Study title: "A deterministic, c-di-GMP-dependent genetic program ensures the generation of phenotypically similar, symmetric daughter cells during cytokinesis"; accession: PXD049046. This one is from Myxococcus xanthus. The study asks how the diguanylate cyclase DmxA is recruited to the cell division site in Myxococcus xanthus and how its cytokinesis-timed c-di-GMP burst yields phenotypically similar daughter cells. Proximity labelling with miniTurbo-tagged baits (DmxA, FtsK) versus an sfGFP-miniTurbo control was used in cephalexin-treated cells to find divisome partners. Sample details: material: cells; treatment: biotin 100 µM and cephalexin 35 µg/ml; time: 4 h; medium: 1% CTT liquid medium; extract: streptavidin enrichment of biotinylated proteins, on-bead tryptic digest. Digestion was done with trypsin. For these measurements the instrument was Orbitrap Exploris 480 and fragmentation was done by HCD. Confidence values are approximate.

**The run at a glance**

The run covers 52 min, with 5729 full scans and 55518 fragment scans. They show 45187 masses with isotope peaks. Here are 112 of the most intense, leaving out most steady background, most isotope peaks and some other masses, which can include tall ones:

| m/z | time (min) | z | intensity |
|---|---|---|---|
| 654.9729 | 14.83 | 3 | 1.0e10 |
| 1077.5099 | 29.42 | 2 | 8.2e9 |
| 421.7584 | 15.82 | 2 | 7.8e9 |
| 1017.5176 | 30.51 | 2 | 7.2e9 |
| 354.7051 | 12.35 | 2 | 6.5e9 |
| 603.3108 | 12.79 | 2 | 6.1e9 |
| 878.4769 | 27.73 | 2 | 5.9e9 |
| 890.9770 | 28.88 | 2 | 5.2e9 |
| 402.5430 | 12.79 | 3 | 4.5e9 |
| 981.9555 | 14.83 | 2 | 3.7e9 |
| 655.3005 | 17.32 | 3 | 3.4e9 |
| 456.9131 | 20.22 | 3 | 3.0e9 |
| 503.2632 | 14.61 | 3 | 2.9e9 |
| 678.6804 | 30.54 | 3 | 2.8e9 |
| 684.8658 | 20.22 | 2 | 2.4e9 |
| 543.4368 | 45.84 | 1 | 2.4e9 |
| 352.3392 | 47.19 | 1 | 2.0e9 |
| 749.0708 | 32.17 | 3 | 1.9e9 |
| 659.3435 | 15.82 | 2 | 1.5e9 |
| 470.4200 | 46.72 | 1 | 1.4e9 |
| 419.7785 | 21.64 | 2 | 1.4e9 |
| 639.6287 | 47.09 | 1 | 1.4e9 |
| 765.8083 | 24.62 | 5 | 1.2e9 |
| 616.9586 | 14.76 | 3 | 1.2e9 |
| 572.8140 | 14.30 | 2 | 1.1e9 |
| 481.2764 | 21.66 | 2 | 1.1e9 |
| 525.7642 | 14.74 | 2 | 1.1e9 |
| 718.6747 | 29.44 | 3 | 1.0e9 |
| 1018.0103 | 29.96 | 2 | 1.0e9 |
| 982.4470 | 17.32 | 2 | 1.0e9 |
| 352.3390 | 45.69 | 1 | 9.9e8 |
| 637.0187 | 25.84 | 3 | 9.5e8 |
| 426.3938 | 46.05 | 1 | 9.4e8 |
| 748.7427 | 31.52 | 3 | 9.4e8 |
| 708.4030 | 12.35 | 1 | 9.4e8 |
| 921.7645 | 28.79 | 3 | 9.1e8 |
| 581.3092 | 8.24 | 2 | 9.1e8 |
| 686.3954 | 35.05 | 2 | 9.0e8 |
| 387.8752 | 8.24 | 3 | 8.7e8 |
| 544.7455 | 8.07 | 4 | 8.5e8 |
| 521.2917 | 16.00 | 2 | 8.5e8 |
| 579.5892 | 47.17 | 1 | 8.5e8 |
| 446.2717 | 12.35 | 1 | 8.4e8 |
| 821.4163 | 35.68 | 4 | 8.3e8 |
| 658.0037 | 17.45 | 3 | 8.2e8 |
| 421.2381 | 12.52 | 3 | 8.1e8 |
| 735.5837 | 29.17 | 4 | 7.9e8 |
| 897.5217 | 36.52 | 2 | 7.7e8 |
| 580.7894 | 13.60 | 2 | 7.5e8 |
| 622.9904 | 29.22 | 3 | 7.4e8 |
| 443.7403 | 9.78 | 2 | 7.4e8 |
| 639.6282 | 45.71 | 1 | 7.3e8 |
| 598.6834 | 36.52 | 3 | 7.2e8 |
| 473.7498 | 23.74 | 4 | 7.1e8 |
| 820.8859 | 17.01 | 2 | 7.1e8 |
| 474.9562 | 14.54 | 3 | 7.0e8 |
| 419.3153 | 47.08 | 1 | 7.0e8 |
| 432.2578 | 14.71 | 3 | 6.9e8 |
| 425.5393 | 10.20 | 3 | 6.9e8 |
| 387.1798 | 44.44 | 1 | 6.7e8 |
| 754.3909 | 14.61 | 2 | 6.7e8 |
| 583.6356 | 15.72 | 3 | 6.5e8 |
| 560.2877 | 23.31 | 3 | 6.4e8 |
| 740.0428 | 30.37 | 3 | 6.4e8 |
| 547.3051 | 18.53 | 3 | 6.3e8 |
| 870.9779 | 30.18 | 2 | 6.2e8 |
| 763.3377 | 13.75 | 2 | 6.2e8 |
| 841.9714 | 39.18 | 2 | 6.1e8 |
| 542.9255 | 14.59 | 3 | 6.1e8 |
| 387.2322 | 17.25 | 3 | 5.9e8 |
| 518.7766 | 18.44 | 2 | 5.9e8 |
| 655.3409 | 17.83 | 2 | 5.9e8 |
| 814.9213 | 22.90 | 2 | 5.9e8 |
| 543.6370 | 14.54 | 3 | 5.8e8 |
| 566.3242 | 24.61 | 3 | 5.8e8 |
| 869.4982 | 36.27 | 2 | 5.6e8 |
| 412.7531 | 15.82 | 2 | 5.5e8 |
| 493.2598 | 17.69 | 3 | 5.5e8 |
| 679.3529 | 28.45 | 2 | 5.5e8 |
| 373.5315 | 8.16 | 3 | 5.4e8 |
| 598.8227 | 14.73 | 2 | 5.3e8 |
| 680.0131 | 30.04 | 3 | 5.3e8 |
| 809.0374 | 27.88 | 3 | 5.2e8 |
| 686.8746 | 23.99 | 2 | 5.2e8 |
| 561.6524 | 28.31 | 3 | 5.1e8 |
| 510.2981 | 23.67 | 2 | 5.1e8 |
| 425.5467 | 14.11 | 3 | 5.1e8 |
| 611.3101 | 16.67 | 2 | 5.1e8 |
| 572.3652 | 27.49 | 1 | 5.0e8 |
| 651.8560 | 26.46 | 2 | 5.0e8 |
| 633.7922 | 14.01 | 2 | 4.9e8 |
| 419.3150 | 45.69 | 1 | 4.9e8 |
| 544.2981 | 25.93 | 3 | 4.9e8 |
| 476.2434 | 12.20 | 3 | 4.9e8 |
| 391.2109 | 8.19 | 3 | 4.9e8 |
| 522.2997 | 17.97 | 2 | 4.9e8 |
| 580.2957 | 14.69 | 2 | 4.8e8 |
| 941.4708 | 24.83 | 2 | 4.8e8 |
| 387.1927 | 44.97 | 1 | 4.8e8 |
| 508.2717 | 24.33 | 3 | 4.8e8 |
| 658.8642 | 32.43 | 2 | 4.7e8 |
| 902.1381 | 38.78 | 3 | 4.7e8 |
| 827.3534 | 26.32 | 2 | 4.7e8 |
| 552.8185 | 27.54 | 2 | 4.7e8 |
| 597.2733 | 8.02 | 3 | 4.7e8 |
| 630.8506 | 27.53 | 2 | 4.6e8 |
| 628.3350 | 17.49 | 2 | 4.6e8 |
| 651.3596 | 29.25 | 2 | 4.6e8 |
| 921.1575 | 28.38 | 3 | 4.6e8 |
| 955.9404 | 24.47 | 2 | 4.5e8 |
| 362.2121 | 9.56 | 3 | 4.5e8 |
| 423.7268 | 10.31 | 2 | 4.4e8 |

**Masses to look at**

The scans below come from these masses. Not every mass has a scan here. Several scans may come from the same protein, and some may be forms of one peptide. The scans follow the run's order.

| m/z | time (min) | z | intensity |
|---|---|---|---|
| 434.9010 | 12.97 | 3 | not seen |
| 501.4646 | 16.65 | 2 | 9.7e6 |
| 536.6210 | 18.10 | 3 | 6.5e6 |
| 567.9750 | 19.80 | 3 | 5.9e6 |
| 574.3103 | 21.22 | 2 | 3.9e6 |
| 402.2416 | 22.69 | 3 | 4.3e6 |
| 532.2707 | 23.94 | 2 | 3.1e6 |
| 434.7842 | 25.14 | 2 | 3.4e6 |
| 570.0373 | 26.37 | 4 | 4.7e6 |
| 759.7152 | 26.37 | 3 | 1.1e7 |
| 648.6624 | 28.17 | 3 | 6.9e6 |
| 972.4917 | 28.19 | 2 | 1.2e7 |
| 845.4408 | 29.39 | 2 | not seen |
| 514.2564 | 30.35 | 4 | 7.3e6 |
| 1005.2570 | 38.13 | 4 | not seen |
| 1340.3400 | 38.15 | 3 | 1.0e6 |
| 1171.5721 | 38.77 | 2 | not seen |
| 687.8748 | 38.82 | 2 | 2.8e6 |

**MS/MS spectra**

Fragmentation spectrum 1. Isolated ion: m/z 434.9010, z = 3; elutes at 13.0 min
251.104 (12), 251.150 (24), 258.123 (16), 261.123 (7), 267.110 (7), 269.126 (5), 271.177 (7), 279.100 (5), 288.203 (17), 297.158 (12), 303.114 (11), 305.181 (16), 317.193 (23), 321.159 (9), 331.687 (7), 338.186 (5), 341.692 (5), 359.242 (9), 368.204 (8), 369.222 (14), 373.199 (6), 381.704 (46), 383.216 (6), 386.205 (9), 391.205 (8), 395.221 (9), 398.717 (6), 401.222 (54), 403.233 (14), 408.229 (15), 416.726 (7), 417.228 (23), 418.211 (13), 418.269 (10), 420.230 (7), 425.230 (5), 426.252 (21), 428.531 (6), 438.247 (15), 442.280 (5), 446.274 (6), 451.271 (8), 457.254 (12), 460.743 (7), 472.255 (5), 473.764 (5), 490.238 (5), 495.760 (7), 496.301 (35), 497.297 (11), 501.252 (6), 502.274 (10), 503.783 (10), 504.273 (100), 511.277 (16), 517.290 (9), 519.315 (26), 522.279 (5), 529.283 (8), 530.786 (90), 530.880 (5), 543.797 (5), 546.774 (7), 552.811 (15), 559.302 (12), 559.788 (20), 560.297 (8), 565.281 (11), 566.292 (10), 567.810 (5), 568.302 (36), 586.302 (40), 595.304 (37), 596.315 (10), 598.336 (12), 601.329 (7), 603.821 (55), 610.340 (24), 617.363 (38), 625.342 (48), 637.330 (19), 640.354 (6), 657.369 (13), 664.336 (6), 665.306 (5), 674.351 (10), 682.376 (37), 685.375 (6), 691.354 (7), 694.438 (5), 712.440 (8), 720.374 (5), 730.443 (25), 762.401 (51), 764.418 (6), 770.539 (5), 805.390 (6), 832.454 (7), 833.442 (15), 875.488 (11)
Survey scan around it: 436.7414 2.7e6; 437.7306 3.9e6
Putative IDs:
* LEGGALHEHIAR (confidence 0.99)
Protein: DUF3892 domain-containing protein (HNV28_10585, A0A7Y4N8C6)
Interpreted peaks:
530.786: y10^2
762.401: y6
625.342: y5
381.704: y6^2
586.302: y11-H2O^2
595.304: y11^2
496.301: y4
438.247: y7^2
875.488: y7
502.274: y9^2
359.242: y3
529.283: b10^2
473.764: y8^2
522.279: y10-NH3^2

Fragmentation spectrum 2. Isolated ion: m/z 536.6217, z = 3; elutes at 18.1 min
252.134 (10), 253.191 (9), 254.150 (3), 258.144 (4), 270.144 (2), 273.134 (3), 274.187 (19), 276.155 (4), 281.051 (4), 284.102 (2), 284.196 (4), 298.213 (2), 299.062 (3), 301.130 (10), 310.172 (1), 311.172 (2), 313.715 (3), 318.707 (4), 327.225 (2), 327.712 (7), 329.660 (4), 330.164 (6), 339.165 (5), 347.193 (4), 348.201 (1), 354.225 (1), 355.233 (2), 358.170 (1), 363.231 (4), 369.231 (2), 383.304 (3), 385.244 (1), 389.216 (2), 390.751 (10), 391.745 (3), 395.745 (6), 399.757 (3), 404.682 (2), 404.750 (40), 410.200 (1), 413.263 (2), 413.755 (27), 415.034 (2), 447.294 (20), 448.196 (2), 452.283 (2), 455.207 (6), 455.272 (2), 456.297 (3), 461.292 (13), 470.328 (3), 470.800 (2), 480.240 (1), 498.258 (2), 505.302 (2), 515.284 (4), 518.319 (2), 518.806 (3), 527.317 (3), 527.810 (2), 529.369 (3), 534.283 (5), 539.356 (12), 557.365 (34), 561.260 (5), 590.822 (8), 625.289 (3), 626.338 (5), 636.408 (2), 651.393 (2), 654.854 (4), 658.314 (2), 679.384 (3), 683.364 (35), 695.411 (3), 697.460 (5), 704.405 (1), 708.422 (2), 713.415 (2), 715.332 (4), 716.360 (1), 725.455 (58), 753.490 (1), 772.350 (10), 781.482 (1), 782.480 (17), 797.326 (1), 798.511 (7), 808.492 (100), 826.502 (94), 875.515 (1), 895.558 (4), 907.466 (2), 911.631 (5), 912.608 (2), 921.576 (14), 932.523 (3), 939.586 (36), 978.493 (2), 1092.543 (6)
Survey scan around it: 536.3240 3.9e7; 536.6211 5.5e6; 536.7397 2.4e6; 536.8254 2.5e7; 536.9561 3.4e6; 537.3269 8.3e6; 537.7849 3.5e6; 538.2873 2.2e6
Putative IDs:
* ELGGALRPVGPGDDVR (confidence 0.90)
Protein: Metallo-beta-lactamase family protein (MXAN_2490, Q1D9G4)
Interpreted peaks:
683.364: y14^2
274.187: y2
590.822: y11^2
561.260: y5
626.338: y12^2
534.283: y10^2
339.165: b4-H2O
654.854: y13^2
715.332: y7
329.660: y6^2
932.523: b10-H2O
679.384: b7-H2O
658.314: y6
389.216: y3
358.170: y7^2
410.200: b5-H2O
875.515: b9-H2O

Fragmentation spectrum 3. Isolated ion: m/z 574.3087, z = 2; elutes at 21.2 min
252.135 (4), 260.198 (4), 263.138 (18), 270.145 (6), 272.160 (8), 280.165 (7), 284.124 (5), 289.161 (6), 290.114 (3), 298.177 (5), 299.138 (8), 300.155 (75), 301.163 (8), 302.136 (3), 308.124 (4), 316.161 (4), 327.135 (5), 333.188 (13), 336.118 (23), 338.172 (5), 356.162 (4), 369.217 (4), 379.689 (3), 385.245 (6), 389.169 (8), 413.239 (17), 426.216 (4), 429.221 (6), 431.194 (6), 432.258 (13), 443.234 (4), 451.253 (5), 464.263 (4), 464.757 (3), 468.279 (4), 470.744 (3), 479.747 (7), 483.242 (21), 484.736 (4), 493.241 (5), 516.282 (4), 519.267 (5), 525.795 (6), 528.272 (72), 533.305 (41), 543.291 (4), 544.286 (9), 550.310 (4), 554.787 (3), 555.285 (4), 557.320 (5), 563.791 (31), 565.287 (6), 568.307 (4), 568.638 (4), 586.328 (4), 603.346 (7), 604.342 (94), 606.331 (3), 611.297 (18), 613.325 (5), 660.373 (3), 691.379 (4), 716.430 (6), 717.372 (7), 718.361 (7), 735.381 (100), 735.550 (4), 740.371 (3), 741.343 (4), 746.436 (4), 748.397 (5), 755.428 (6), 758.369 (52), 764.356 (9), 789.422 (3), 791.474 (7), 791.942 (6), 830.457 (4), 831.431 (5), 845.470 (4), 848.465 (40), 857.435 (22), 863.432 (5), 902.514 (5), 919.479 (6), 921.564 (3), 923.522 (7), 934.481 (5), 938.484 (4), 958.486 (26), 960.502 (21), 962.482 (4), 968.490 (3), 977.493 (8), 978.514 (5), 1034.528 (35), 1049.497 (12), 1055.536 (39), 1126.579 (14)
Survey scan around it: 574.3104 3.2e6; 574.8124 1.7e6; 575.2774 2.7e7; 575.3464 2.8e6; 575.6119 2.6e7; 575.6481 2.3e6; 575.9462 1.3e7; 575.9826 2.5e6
Putative IDs:
* LGELMATVSAR (confidence 0.99)
Protein: histidine kinase (Q8VQZ4)
Interpreted peaks:
735.381: y7
604.342: y6
300.155: b3
533.305: y5
848.465: y8
1034.528: y10
413.239: b4
432.258: y4
333.188: y3
272.160: a3
718.361: y7-NH3
717.372: y7-H2O
431.194: int GELM
385.245: a4
516.282: y5-NH3
830.457: y8-H2O
586.328: y6-H2O
316.161: y3-NH3
Probable co-eluting peptide: DGYYVAPTVFQGHNR, 3+, precursor 575.28. Ions: y2 289.161, b3 336.118, y4 483.242, y5 611.297, y6 758.369, y7 857.435, y8 958.486, y9 1055.536, y10 1126.579

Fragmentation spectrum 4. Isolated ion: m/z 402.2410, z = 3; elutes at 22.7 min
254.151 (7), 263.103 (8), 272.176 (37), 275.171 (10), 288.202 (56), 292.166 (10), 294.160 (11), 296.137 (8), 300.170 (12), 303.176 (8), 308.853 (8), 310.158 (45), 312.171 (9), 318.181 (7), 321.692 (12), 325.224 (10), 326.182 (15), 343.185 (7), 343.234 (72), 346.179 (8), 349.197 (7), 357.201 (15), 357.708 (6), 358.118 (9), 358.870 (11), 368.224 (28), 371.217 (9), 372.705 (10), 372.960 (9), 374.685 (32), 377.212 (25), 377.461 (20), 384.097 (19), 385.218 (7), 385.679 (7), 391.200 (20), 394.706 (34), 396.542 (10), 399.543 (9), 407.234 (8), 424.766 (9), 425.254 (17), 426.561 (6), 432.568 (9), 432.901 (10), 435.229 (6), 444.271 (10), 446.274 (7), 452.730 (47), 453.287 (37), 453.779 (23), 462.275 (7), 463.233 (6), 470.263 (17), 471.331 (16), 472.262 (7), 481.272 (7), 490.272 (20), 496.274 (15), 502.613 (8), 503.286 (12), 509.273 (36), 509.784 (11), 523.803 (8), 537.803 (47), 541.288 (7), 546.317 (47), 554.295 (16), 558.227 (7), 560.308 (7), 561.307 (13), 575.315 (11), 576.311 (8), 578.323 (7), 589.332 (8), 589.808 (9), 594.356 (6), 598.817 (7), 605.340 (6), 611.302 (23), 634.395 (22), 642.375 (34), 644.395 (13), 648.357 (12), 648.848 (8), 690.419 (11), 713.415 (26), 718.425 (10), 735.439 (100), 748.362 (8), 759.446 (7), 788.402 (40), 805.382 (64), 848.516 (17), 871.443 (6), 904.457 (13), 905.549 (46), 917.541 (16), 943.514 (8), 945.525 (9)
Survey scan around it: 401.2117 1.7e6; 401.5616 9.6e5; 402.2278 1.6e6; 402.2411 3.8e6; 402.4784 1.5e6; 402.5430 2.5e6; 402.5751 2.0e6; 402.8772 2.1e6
Putative IDs:
* IWGITYKPVK (confidence 0.99)
Protein: Peptidase, M3 (Thimet oligopeptidase) family (MXAN_7104, Q1CWK6)
Interpreted peaks:
735.439: y6
343.234: y3
546.317: y9^2
537.803: y9-NH3^2
905.549: y8
272.176: a2
368.224: y6^2
634.395: y5
848.516: y7
471.331: y4
300.170: b2
325.224: y3-H2O
444.271: y8-H2O^2
424.766: y7^2
Probable co-eluting peptide: STLVGHDTFTK, 3+, precursor 402.54. Ions: y4 496.274, y5 611.302, y6 748.362, y7 805.382, y8 904.457

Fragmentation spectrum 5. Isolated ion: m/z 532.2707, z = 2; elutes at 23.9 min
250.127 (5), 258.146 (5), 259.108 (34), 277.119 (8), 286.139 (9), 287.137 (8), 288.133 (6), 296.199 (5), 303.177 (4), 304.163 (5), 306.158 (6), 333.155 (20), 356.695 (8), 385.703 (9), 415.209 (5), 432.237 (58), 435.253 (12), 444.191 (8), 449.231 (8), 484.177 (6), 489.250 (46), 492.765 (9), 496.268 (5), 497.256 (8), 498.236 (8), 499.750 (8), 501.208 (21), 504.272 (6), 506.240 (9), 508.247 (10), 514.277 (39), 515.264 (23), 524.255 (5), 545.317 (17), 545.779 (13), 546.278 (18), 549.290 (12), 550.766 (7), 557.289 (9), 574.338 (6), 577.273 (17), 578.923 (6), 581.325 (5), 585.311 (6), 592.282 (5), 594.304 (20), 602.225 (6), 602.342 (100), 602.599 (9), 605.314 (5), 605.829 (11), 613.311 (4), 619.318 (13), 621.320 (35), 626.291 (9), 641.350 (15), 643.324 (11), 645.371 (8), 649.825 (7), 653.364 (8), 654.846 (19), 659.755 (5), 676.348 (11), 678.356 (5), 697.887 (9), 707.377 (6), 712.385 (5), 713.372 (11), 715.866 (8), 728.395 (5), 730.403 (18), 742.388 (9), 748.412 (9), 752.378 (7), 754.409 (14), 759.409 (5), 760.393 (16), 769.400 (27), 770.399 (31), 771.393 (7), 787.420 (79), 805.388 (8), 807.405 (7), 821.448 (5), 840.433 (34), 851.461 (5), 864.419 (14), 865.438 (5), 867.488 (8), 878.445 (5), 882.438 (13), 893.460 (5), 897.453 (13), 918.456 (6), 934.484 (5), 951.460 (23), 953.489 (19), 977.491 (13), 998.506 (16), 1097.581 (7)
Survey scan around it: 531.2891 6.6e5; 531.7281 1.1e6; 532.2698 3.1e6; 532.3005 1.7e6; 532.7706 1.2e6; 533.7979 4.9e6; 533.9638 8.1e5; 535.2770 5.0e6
Putative IDs:
* EFGQGLWAR (confidence 0.99)
Protein: Peptidase, M3 (Thimet oligopeptidase) family (MXAN_7104, Q1CWK6)
Interpreted peaks:
602.342: y5
787.420: y7
432.237: y3
259.108: b2-H2O
770.399: y7-NH3
501.208: b5-H2O
333.155: int FGQ
730.403: y6
545.317: y4
713.372: y6-NH3
385.703: y7-NH3^2
277.119: b2
444.191: b4-H2O
585.311: y5-NH3
415.209: y3-NH3
934.484: y8
Probable co-eluting peptide: VTLALVTHDAGGLTAR, 3+, precursor 532.30. Ions: y7 645.371, y8 760.393, y9 897.453, y10 998.506

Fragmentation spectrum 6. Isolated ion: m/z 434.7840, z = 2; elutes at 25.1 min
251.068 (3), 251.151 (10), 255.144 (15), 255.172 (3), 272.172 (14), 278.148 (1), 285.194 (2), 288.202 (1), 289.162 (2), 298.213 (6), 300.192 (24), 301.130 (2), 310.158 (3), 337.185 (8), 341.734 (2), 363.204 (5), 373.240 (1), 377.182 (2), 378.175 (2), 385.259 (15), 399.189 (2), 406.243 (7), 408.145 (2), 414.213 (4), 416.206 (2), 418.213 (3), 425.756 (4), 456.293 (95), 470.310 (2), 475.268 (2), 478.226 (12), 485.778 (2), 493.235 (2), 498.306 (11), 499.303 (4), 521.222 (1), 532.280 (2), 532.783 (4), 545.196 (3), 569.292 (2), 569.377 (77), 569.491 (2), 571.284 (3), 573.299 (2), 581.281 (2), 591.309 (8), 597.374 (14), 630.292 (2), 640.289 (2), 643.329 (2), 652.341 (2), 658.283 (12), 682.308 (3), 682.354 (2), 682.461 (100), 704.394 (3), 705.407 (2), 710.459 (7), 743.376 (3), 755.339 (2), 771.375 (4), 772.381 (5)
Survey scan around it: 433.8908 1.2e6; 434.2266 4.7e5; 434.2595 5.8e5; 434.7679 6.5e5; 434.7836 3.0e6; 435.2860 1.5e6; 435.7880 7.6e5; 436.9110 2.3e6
Putative IDs:
* SVLLALPR (confidence 0.99)
Protein: histidine kinase (Q8VQZ4)
Interpreted peaks:
682.461: y6
456.293: y4
569.377: y5
300.192: b3
385.259: y3
255.144: y2-NH3
272.172: y2
298.213: int LLA
285.194: y5^2
341.734: y6^2
Probable co-eluting peptide: RVELVLLTSDR, 3+, precursor 434.26. Ions: y4 478.226, b4 498.306, y5 591.309, b5 597.374, y6 704.394, b6 710.459

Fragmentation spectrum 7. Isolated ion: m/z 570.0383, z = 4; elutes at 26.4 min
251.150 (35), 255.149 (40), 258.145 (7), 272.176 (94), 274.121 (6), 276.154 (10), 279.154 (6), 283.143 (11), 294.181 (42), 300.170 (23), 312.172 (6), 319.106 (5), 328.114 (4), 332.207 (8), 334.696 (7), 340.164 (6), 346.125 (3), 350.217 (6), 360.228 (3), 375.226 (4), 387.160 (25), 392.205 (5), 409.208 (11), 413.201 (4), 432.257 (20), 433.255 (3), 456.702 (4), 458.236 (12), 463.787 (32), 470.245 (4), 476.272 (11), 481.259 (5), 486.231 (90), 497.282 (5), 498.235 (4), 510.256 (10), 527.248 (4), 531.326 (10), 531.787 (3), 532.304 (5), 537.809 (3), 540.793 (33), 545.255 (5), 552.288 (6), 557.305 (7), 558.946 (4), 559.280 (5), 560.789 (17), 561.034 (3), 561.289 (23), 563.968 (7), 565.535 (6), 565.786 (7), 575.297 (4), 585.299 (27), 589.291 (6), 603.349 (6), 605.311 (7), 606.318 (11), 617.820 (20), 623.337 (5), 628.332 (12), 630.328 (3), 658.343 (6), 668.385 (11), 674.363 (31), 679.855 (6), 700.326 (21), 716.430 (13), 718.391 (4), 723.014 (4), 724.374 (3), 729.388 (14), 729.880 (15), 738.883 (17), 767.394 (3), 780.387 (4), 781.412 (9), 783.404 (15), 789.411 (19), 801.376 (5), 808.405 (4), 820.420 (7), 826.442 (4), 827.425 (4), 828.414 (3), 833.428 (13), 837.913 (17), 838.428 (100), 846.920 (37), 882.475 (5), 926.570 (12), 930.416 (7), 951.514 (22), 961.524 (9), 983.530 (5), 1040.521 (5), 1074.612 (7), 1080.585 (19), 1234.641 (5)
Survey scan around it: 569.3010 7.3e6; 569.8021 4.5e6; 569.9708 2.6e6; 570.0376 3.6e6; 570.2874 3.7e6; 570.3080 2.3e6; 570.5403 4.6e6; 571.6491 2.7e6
Putative IDs:
* DRDVVDTELC(+57.02)LKDLETVEK (confidence 0.99)
Protein: Ribosome-binding ATPase YchF (ychF, Q1DF97)
Interpreted peaks:
486.231: b4
846.920: y14^2
674.363: y11^2
585.299: b5
387.160: b3
700.326: b6
617.820: y10^2
789.411: y13^2
837.913: y14-H2O^2
738.883: y12^2
729.880: y12-H2O^2
833.428: y7
458.236: a4
476.272: y4
276.154: y2
961.524: y8
565.786: parent-NH3^4
930.416: b8
1074.612: y9
258.145: y2-H2O
605.311: y5
557.305: a5
565.535: parent-H2O^4
1234.641: y10
801.376: b7
481.259: y8^2
375.226: y3
328.114: int DTE-H2O
718.391: y6
456.702: b8-H2O^2
780.387: b13^2
828.414: b14-NH3^2
346.125: int DTE
537.809: y9^2
Probable co-eluting peptide: HLVFMPTVDHVGISR, 3+, precursor 569.97. Ions: b2 251.150, b3 350.217, y4 432.257, y5 531.326, b5 628.332, y6 668.385, y8 882.475, y9 983.530, b9 1040.521, y10 1080.585

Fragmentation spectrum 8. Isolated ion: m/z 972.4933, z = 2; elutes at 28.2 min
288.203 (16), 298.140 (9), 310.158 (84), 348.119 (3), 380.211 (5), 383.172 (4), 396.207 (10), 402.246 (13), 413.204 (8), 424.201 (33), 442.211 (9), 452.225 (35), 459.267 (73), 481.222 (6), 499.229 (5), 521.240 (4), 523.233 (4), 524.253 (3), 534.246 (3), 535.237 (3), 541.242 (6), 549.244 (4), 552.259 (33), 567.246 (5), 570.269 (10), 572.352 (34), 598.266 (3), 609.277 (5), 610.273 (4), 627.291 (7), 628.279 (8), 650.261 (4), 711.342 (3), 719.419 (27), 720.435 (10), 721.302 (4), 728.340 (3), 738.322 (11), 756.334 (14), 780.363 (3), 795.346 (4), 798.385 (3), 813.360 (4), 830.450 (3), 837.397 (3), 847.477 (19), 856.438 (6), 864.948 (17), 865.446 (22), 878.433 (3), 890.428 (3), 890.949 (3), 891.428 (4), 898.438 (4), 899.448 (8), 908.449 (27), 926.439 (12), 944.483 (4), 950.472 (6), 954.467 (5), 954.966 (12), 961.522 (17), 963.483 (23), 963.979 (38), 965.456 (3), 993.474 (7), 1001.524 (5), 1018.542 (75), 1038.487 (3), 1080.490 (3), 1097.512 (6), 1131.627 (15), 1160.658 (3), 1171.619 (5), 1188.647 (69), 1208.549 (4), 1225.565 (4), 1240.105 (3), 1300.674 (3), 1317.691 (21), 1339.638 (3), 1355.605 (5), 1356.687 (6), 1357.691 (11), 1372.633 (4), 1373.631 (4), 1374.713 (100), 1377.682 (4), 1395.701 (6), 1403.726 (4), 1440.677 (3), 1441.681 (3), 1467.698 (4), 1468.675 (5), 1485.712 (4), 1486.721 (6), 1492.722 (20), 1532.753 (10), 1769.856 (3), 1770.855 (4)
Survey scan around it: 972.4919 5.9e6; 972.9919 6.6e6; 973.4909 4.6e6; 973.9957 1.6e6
Putative IDs:
* GASK(+226.08)GEGLGNQFLGNIR (confidence 0.90)
Protein: Ribosome-binding ATPase YchF (ychF, Q1DF97)
Interpreted peaks:
1374.713: y13
1018.542: y9
459.267: y4
1188.647: y11
963.979: parent-NH3^2
572.352: y5
424.201: int SK(+226.08)-H2O
552.259: b4-H2O
719.419: y6
963.483: parent-H2O^2
865.446: y14^2 iso1
1317.691: y12
847.477: y7
864.948: y14^2
961.522: y8
288.203: y2
1131.627: y10
756.334: b6
402.246: y3
926.439: b8
738.322: b6-H2O
1357.691: y13-NH3
570.269: b4
442.211: int SK(+226.08)
899.448: y15-H2O^2
628.279: int SK(+226.08)GE
627.291: b5
541.242: int K(+226.08)GE
856.438: y14-NH3^2
1486.721: b13 iso1
1097.512: b10
1468.675: b13-NH3
1001.524: y9-NH3
609.277: b5-H2O
1355.605: b12-NH3
1171.619: y11-NH3
813.360: b7
523.233: int K(+226.08)GE-H2O
1485.712: b13
1770.855: b16 iso1
1373.631: b12 iso1
1225.565: b11
1467.698: b13-H2O
1372.633: b12
795.346: b7-H2O
728.340: a6
1769.856: b16
598.266: int K(+226.08)GEG
965.456: b9-H2O
1300.674: y12-NH3
830.450: y7-NH3

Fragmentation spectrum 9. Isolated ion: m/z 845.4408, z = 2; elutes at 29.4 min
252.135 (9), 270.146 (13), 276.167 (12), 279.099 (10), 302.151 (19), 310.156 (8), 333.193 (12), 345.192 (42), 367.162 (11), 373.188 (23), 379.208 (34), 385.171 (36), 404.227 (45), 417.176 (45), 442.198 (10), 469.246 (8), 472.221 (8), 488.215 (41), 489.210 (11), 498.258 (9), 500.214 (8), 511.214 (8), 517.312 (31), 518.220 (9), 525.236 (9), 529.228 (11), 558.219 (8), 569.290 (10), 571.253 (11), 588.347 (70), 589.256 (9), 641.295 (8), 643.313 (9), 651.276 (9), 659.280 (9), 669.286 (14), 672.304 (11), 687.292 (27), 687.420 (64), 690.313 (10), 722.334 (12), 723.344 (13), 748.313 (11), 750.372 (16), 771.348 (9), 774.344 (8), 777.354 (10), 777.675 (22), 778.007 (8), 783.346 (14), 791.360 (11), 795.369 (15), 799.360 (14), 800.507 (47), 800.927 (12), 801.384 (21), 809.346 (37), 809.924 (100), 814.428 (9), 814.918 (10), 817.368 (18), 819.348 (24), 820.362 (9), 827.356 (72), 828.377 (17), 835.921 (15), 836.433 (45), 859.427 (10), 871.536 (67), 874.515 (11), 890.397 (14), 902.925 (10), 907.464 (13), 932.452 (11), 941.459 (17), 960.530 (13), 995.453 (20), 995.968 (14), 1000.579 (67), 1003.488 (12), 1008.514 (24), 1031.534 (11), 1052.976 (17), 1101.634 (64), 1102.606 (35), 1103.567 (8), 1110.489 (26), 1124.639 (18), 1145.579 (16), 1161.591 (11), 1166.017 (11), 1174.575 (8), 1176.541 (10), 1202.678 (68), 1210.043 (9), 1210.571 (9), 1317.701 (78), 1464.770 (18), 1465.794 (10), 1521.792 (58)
Putative IDs:
* APGFDTTEALVALQTR (confidence 0.99)
Protein: Peptidase, M3 (Thimet oligopeptidase) family (MXAN_7104, Q1CWK6)
Interpreted peaks:
809.924: y15^2
1317.701: y12
588.347: y5
1202.678: y11
871.536: y8
1000.579: y9
1101.634: y10
687.420: y6
1521.792: y14
800.507: y7
404.227: y3
417.176: int PGFD
836.433: parent-H2O^2
345.192: a4
488.215: b5
517.312: y4
819.348: b8
373.188: b4
302.151: int PGF
1464.770: y13
890.397: b9
800.927: y15-H2O^2
276.167: y2
1003.488: b10
791.360: a8
571.253: b6-H2O
672.304: b7-H2O
690.313: b7
589.256: b6

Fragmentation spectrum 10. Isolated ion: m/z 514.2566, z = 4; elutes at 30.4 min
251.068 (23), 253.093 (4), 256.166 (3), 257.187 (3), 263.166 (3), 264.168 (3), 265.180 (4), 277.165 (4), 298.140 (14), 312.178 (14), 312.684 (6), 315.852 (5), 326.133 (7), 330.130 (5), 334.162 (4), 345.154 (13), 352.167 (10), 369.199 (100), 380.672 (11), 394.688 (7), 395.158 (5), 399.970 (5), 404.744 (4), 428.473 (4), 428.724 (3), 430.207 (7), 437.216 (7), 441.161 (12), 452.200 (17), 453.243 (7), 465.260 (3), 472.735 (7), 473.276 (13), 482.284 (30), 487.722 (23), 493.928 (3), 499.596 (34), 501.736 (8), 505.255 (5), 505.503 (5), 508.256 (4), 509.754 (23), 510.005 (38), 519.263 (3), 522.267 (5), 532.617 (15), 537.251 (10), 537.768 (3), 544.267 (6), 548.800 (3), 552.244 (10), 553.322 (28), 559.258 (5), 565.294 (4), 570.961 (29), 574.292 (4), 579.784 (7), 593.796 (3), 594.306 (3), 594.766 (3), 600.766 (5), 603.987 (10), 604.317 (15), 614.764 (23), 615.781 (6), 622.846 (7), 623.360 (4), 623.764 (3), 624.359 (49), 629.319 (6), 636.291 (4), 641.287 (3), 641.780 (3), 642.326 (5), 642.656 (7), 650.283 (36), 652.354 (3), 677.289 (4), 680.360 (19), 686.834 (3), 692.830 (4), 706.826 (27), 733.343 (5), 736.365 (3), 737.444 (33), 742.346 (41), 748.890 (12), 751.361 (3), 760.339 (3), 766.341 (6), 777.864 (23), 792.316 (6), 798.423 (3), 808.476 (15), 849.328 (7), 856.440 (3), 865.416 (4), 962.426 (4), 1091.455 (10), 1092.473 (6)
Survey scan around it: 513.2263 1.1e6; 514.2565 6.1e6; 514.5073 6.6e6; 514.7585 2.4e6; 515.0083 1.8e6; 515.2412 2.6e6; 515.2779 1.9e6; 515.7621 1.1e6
Putative IDs:
* EDVDVHDGLEHALAALGHR (confidence 0.99)
Protein: histidine kinase (Q8VQZ4)
Interpreted peaks:
369.199: y3
624.359: y6
742.346: b14-H2O^2
510.005: parent-NH3^4
650.283: b12-H2O^2
499.596: y14^3
737.444: y7
482.284: y4
570.961: y16^3
553.322: y5
706.826: b13-H2O^2
509.754: parent-H2O^4
614.764: b11-H2O^2
777.864: b15-H2O^2
680.360: y13^2
604.317: y17^3 iso1
808.476: y8
532.617: y15^3
312.178: y2
473.276: y9^2
748.890: y14^2
441.161: b4-H2O
603.987: y17^3
1091.455: b10-H2O
622.846: y12^2
642.656: y18^3 iso1
453.243: y17^4
437.216: int GLEH
326.133: b3-H2O
849.328: b8-H2O
312.684: y6^2
792.316: b7-H2O
315.852: y9^3
642.326: y18^3
330.130: int DVD
962.426: b9-H2O
404.744: y8^2
277.165: y5^2
677.289: b6-H2O
428.473: y16^4
253.093: int HD
256.166: int ALA
798.423: y15^2
623.764: b11^2
428.724: y16^4 iso1
465.260: y4-NH3

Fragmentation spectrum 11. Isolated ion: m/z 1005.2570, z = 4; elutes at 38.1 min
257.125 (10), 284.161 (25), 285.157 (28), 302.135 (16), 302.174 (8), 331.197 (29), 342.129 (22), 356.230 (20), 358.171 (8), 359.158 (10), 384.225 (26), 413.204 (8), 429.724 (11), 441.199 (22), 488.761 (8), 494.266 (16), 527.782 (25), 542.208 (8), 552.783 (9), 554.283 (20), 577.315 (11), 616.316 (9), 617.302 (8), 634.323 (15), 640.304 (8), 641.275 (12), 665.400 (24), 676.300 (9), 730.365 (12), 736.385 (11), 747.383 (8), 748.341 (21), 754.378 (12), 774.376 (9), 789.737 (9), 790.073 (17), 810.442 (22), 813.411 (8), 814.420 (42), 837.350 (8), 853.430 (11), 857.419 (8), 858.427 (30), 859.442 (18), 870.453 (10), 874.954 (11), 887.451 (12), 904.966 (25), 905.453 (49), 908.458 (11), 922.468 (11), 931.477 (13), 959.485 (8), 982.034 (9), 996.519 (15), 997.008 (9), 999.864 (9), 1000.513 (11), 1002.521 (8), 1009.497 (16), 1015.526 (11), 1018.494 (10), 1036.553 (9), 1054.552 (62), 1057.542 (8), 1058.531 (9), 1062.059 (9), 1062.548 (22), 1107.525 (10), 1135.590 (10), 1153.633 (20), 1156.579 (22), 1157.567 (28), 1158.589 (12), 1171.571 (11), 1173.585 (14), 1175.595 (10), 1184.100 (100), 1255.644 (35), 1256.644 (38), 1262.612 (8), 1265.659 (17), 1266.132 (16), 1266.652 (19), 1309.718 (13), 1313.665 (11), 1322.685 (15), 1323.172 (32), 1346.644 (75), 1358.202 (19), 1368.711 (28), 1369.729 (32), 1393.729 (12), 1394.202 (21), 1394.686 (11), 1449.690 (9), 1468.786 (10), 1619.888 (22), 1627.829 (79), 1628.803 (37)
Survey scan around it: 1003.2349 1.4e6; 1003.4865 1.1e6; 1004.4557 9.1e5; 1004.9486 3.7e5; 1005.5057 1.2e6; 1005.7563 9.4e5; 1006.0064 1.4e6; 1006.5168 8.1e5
Putative IDs:
* STLFNALSAAGAQAANYPFC(+57.02)TIEPNVGVVPVPDDRLDK (confidence 0.90)
Protein: Ribosome-binding ATPase YchF (ychF, Q1DF97)
Interpreted peaks:
1184.100: y21^2
1627.829: y31-NH3^2
1054.552: y9
1256.644: y22-H2O^2
858.427: y7
527.782: y9^2
284.161: b3-H2O
1619.888: y15
810.442: y15^2
748.341: int PFC(+57.02)TIE
1153.633: y10
1358.202: y24^2
790.073: y21^3 iso1
1265.659: y22^2
1322.685: y23^2
634.323: b6
1309.718: y12
1393.729: y25^2
887.451: b9-H2O
730.365: b7-NH3
577.315: y10^2
1015.526: b11-H2O
1313.665: y23-H2O^2
874.954: y16^2
429.724: y7^2
257.125: int GAQ
1175.595: y21-NH3^2
1135.590: y20^2
789.737: y21^3
1036.553: y9-H2O
616.316: b6-H2O
1062.059: y19^2
982.034: y18^2
302.174: b3
617.302: b6-NH3
959.485: b10-NH3

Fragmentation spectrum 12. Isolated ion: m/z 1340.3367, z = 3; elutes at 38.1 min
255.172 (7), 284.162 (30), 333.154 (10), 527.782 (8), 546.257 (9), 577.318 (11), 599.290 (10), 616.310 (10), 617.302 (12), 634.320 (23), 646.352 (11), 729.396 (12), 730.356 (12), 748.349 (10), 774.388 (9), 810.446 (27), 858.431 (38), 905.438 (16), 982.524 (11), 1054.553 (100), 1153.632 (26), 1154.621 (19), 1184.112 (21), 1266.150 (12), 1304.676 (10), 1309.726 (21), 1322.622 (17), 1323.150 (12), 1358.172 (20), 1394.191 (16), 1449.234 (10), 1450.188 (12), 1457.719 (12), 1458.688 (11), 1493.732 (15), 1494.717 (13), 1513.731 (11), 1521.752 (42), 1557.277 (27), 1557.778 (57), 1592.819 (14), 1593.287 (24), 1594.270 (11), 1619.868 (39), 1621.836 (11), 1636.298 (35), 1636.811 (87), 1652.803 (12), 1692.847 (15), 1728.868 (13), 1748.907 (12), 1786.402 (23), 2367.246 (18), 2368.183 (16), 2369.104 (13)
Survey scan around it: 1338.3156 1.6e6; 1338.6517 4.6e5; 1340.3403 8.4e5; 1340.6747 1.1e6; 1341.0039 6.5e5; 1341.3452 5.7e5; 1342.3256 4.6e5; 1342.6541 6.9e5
Putative IDs:
* STLFNALSAAGAQAANYPFC(+57.02)TIEPNVGVVPVPDDRLDK isolated at M+1 (confidence 0.55)
* STLFNALSAAGAQAAN(+0.98)YPFC(+57.02)TIEPNVGVVPVPDDRLDK (confidence 0.30)
Protein: Ribosome-binding ATPase YchF (ychF, Q1DF97)
Interpreted peaks for the leading candidate:
1054.553: y9
1636.811: y31^2 iso1
1557.778: y29^2 iso1
1521.752: y28^2
1619.868: y15
858.431: y7
1636.298: y31^2
284.162: b3-H2O
810.446: y15^2
1557.277: y29^2
1153.632: y10
634.320: b6
1184.112: y21^2
1309.726: y12
1358.172: y24^2
2367.246: y21
1692.847: y32^2
1592.819: y30^2
617.302: b6-NH3
1748.907: y16
1457.719: y26^2
729.396: b7-H2O
577.318: y10^2
646.352: y5
616.310: b6-H2O
333.154: int FNA
1449.234: y26-NH3^2
546.257: b5-NH3
527.782: y9^2

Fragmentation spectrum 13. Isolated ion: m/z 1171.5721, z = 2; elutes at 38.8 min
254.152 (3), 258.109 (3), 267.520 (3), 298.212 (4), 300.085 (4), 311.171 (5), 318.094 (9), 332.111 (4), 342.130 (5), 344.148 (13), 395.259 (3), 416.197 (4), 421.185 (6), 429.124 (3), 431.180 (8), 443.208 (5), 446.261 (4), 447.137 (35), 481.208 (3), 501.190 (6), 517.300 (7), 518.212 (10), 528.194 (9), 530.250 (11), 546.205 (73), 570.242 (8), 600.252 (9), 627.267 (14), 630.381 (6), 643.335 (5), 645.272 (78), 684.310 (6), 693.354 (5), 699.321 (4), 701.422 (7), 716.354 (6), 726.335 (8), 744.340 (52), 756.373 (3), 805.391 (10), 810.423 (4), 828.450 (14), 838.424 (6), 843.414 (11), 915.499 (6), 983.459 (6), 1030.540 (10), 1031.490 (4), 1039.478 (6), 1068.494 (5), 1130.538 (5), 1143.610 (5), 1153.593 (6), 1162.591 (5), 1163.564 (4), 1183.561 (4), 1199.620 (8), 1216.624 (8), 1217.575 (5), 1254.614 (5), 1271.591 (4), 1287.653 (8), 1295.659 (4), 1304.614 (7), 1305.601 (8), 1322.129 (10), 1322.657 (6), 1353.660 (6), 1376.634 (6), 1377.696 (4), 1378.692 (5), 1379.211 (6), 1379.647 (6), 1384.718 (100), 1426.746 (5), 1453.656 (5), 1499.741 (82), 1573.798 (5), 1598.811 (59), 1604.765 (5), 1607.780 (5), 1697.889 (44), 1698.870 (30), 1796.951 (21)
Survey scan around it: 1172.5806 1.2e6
Putative IDs:
* DSDEVVVVDPAWDVDAIAEAVK (confidence 0.99)
Protein: Metallo-beta-lactamase family protein (MXAN_2490, Q1D9G4)
Interpreted peaks:
1384.718: y13
1499.741: y14
645.272: b6
546.205: b5
1598.811: y15
744.340: b7
1697.889: y16
447.137: b4
1796.951: y17
627.267: b6-H2O
344.148: int DEV
843.414: b8
518.212: a5
1030.540: y10
318.094: b3
528.194: b5-H2O
726.335: b7-H2O
1216.624: y11
431.180: int SDEV
1287.653: y12
701.422: y7
517.300: y5
630.381: y6
298.212: int VVV
332.111: int SDE
300.085: b3-H2O
446.261: y4
429.124: b4-H2O

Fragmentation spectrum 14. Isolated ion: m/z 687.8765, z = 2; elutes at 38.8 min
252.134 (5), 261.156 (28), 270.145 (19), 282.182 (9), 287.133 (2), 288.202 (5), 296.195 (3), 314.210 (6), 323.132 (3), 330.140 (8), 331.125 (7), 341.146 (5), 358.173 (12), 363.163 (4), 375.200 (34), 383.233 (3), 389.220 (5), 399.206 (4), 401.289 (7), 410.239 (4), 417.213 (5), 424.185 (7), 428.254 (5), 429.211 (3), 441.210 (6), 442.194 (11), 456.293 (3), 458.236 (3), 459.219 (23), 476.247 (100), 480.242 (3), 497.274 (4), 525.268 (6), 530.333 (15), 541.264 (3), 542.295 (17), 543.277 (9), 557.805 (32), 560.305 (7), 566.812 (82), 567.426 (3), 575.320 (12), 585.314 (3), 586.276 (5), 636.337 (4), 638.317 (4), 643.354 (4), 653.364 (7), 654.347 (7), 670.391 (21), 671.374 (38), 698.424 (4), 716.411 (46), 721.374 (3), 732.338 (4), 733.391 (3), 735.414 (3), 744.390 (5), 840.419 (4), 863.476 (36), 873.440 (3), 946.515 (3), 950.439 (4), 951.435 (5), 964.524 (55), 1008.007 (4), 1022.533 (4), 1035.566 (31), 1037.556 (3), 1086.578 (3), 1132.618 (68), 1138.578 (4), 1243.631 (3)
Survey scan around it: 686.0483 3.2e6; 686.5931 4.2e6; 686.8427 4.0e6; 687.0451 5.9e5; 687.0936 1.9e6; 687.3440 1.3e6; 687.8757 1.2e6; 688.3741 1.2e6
Putative IDs:
* LEPATFWELLR (confidence 0.99)
Protein: histidine kinase (Q8VQZ4)
Interpreted peaks:
566.812: y9^2
1132.618: y9
964.524: y7
716.411: y5
863.476: y6
557.805: y9-H2O^2
1035.566: y8
270.145: int PAT
542.295: int WELL
530.333: y4
401.289: y3
252.134: int PAT-H2O
288.202: y2
417.213: int PATF
732.338: int PATFWE
429.211: int WEL
946.515: y7-H2O

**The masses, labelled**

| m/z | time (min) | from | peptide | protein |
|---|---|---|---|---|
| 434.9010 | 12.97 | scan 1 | LEGGALHEHIAR | DUF3892 domain-containing protein (A0A7Y4N8C6) |
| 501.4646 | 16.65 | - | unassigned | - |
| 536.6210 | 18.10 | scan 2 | ELGGALRPVGPGDDVR | Metallo-beta-lactamase family protein (Q1D9G4) |
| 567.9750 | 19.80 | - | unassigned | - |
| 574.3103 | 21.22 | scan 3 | LGELMATVSAR | histidine kinase (Q8VQZ4) |
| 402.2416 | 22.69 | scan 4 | IWGITYKPVK | Peptidase, M3 (Thimet oligopeptidase) family (Q1CWK6) |
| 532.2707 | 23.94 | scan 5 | EFGQGLWAR | Peptidase, M3 (Thimet oligopeptidase) family (Q1CWK6) |
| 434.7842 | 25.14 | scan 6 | SVLLALPR | histidine kinase (Q8VQZ4) |
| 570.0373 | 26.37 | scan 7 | DRDVVDTELC(+57.02)LKDLETVEK | ychF |
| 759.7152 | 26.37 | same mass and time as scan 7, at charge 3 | DRDVVDTELC(+57.02)LKDLETVEK | ychF |
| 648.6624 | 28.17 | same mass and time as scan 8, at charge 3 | GASK(+226.08)GEGLGNQFLGNIR | ychF |
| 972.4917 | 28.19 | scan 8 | GASK(+226.08)GEGLGNQFLGNIR | ychF |
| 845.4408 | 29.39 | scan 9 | APGFDTTEALVALQTR | Peptidase, M3 (Thimet oligopeptidase) family (Q1CWK6) |
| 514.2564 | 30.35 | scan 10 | EDVDVHDGLEHALAALGHR | histidine kinase (Q8VQZ4) |
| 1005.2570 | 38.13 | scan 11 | STLFNALSAAGAQAANYPFC(+57.02)TIEPNVGVVPVPDDRLDK | ychF |
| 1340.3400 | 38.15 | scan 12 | STLFNALSAAGAQAANYPFC(+57.02)TIEPNVGVVPVPDDRLDK isolated at M+1 (uncertain) | ychF |
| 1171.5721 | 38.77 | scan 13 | DSDEVVVVDPAWDVDAIAEAVK | Metallo-beta-lactamase family protein (Q1D9G4) |
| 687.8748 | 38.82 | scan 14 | LEPATFWELLR | histidine kinase (Q8VQZ4) |

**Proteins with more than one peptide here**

- Scans 2 and 13: 2 peptides of Metallo-beta-lactamase family protein (MXAN_2490, Q1D9G4). These scans cover residues 25-46 and 94-109 of its 218 residues.
- Scans 3, 6, 10 and 14: 4 peptides of histidine kinase (Q8VQZ4). These scans cover residues 108-118, 176-186, 201-208 and 319-337 of its 462 residues.
- Scans 4, 5 and 9: 3 peptides of Peptidase, M3 (Thimet oligopeptidase) family (MXAN_7104, Q1CWK6). These scans cover residues 350-359, 509-517 and 533-548 of its 644 residues.
- Scans 7, 8, 11 and 12: 3 peptides of Ribosome-binding ATPase YchF (ychF, Q1DF97). These scans cover residues 16-53, 79-95 and 124-142 of its 369 residues.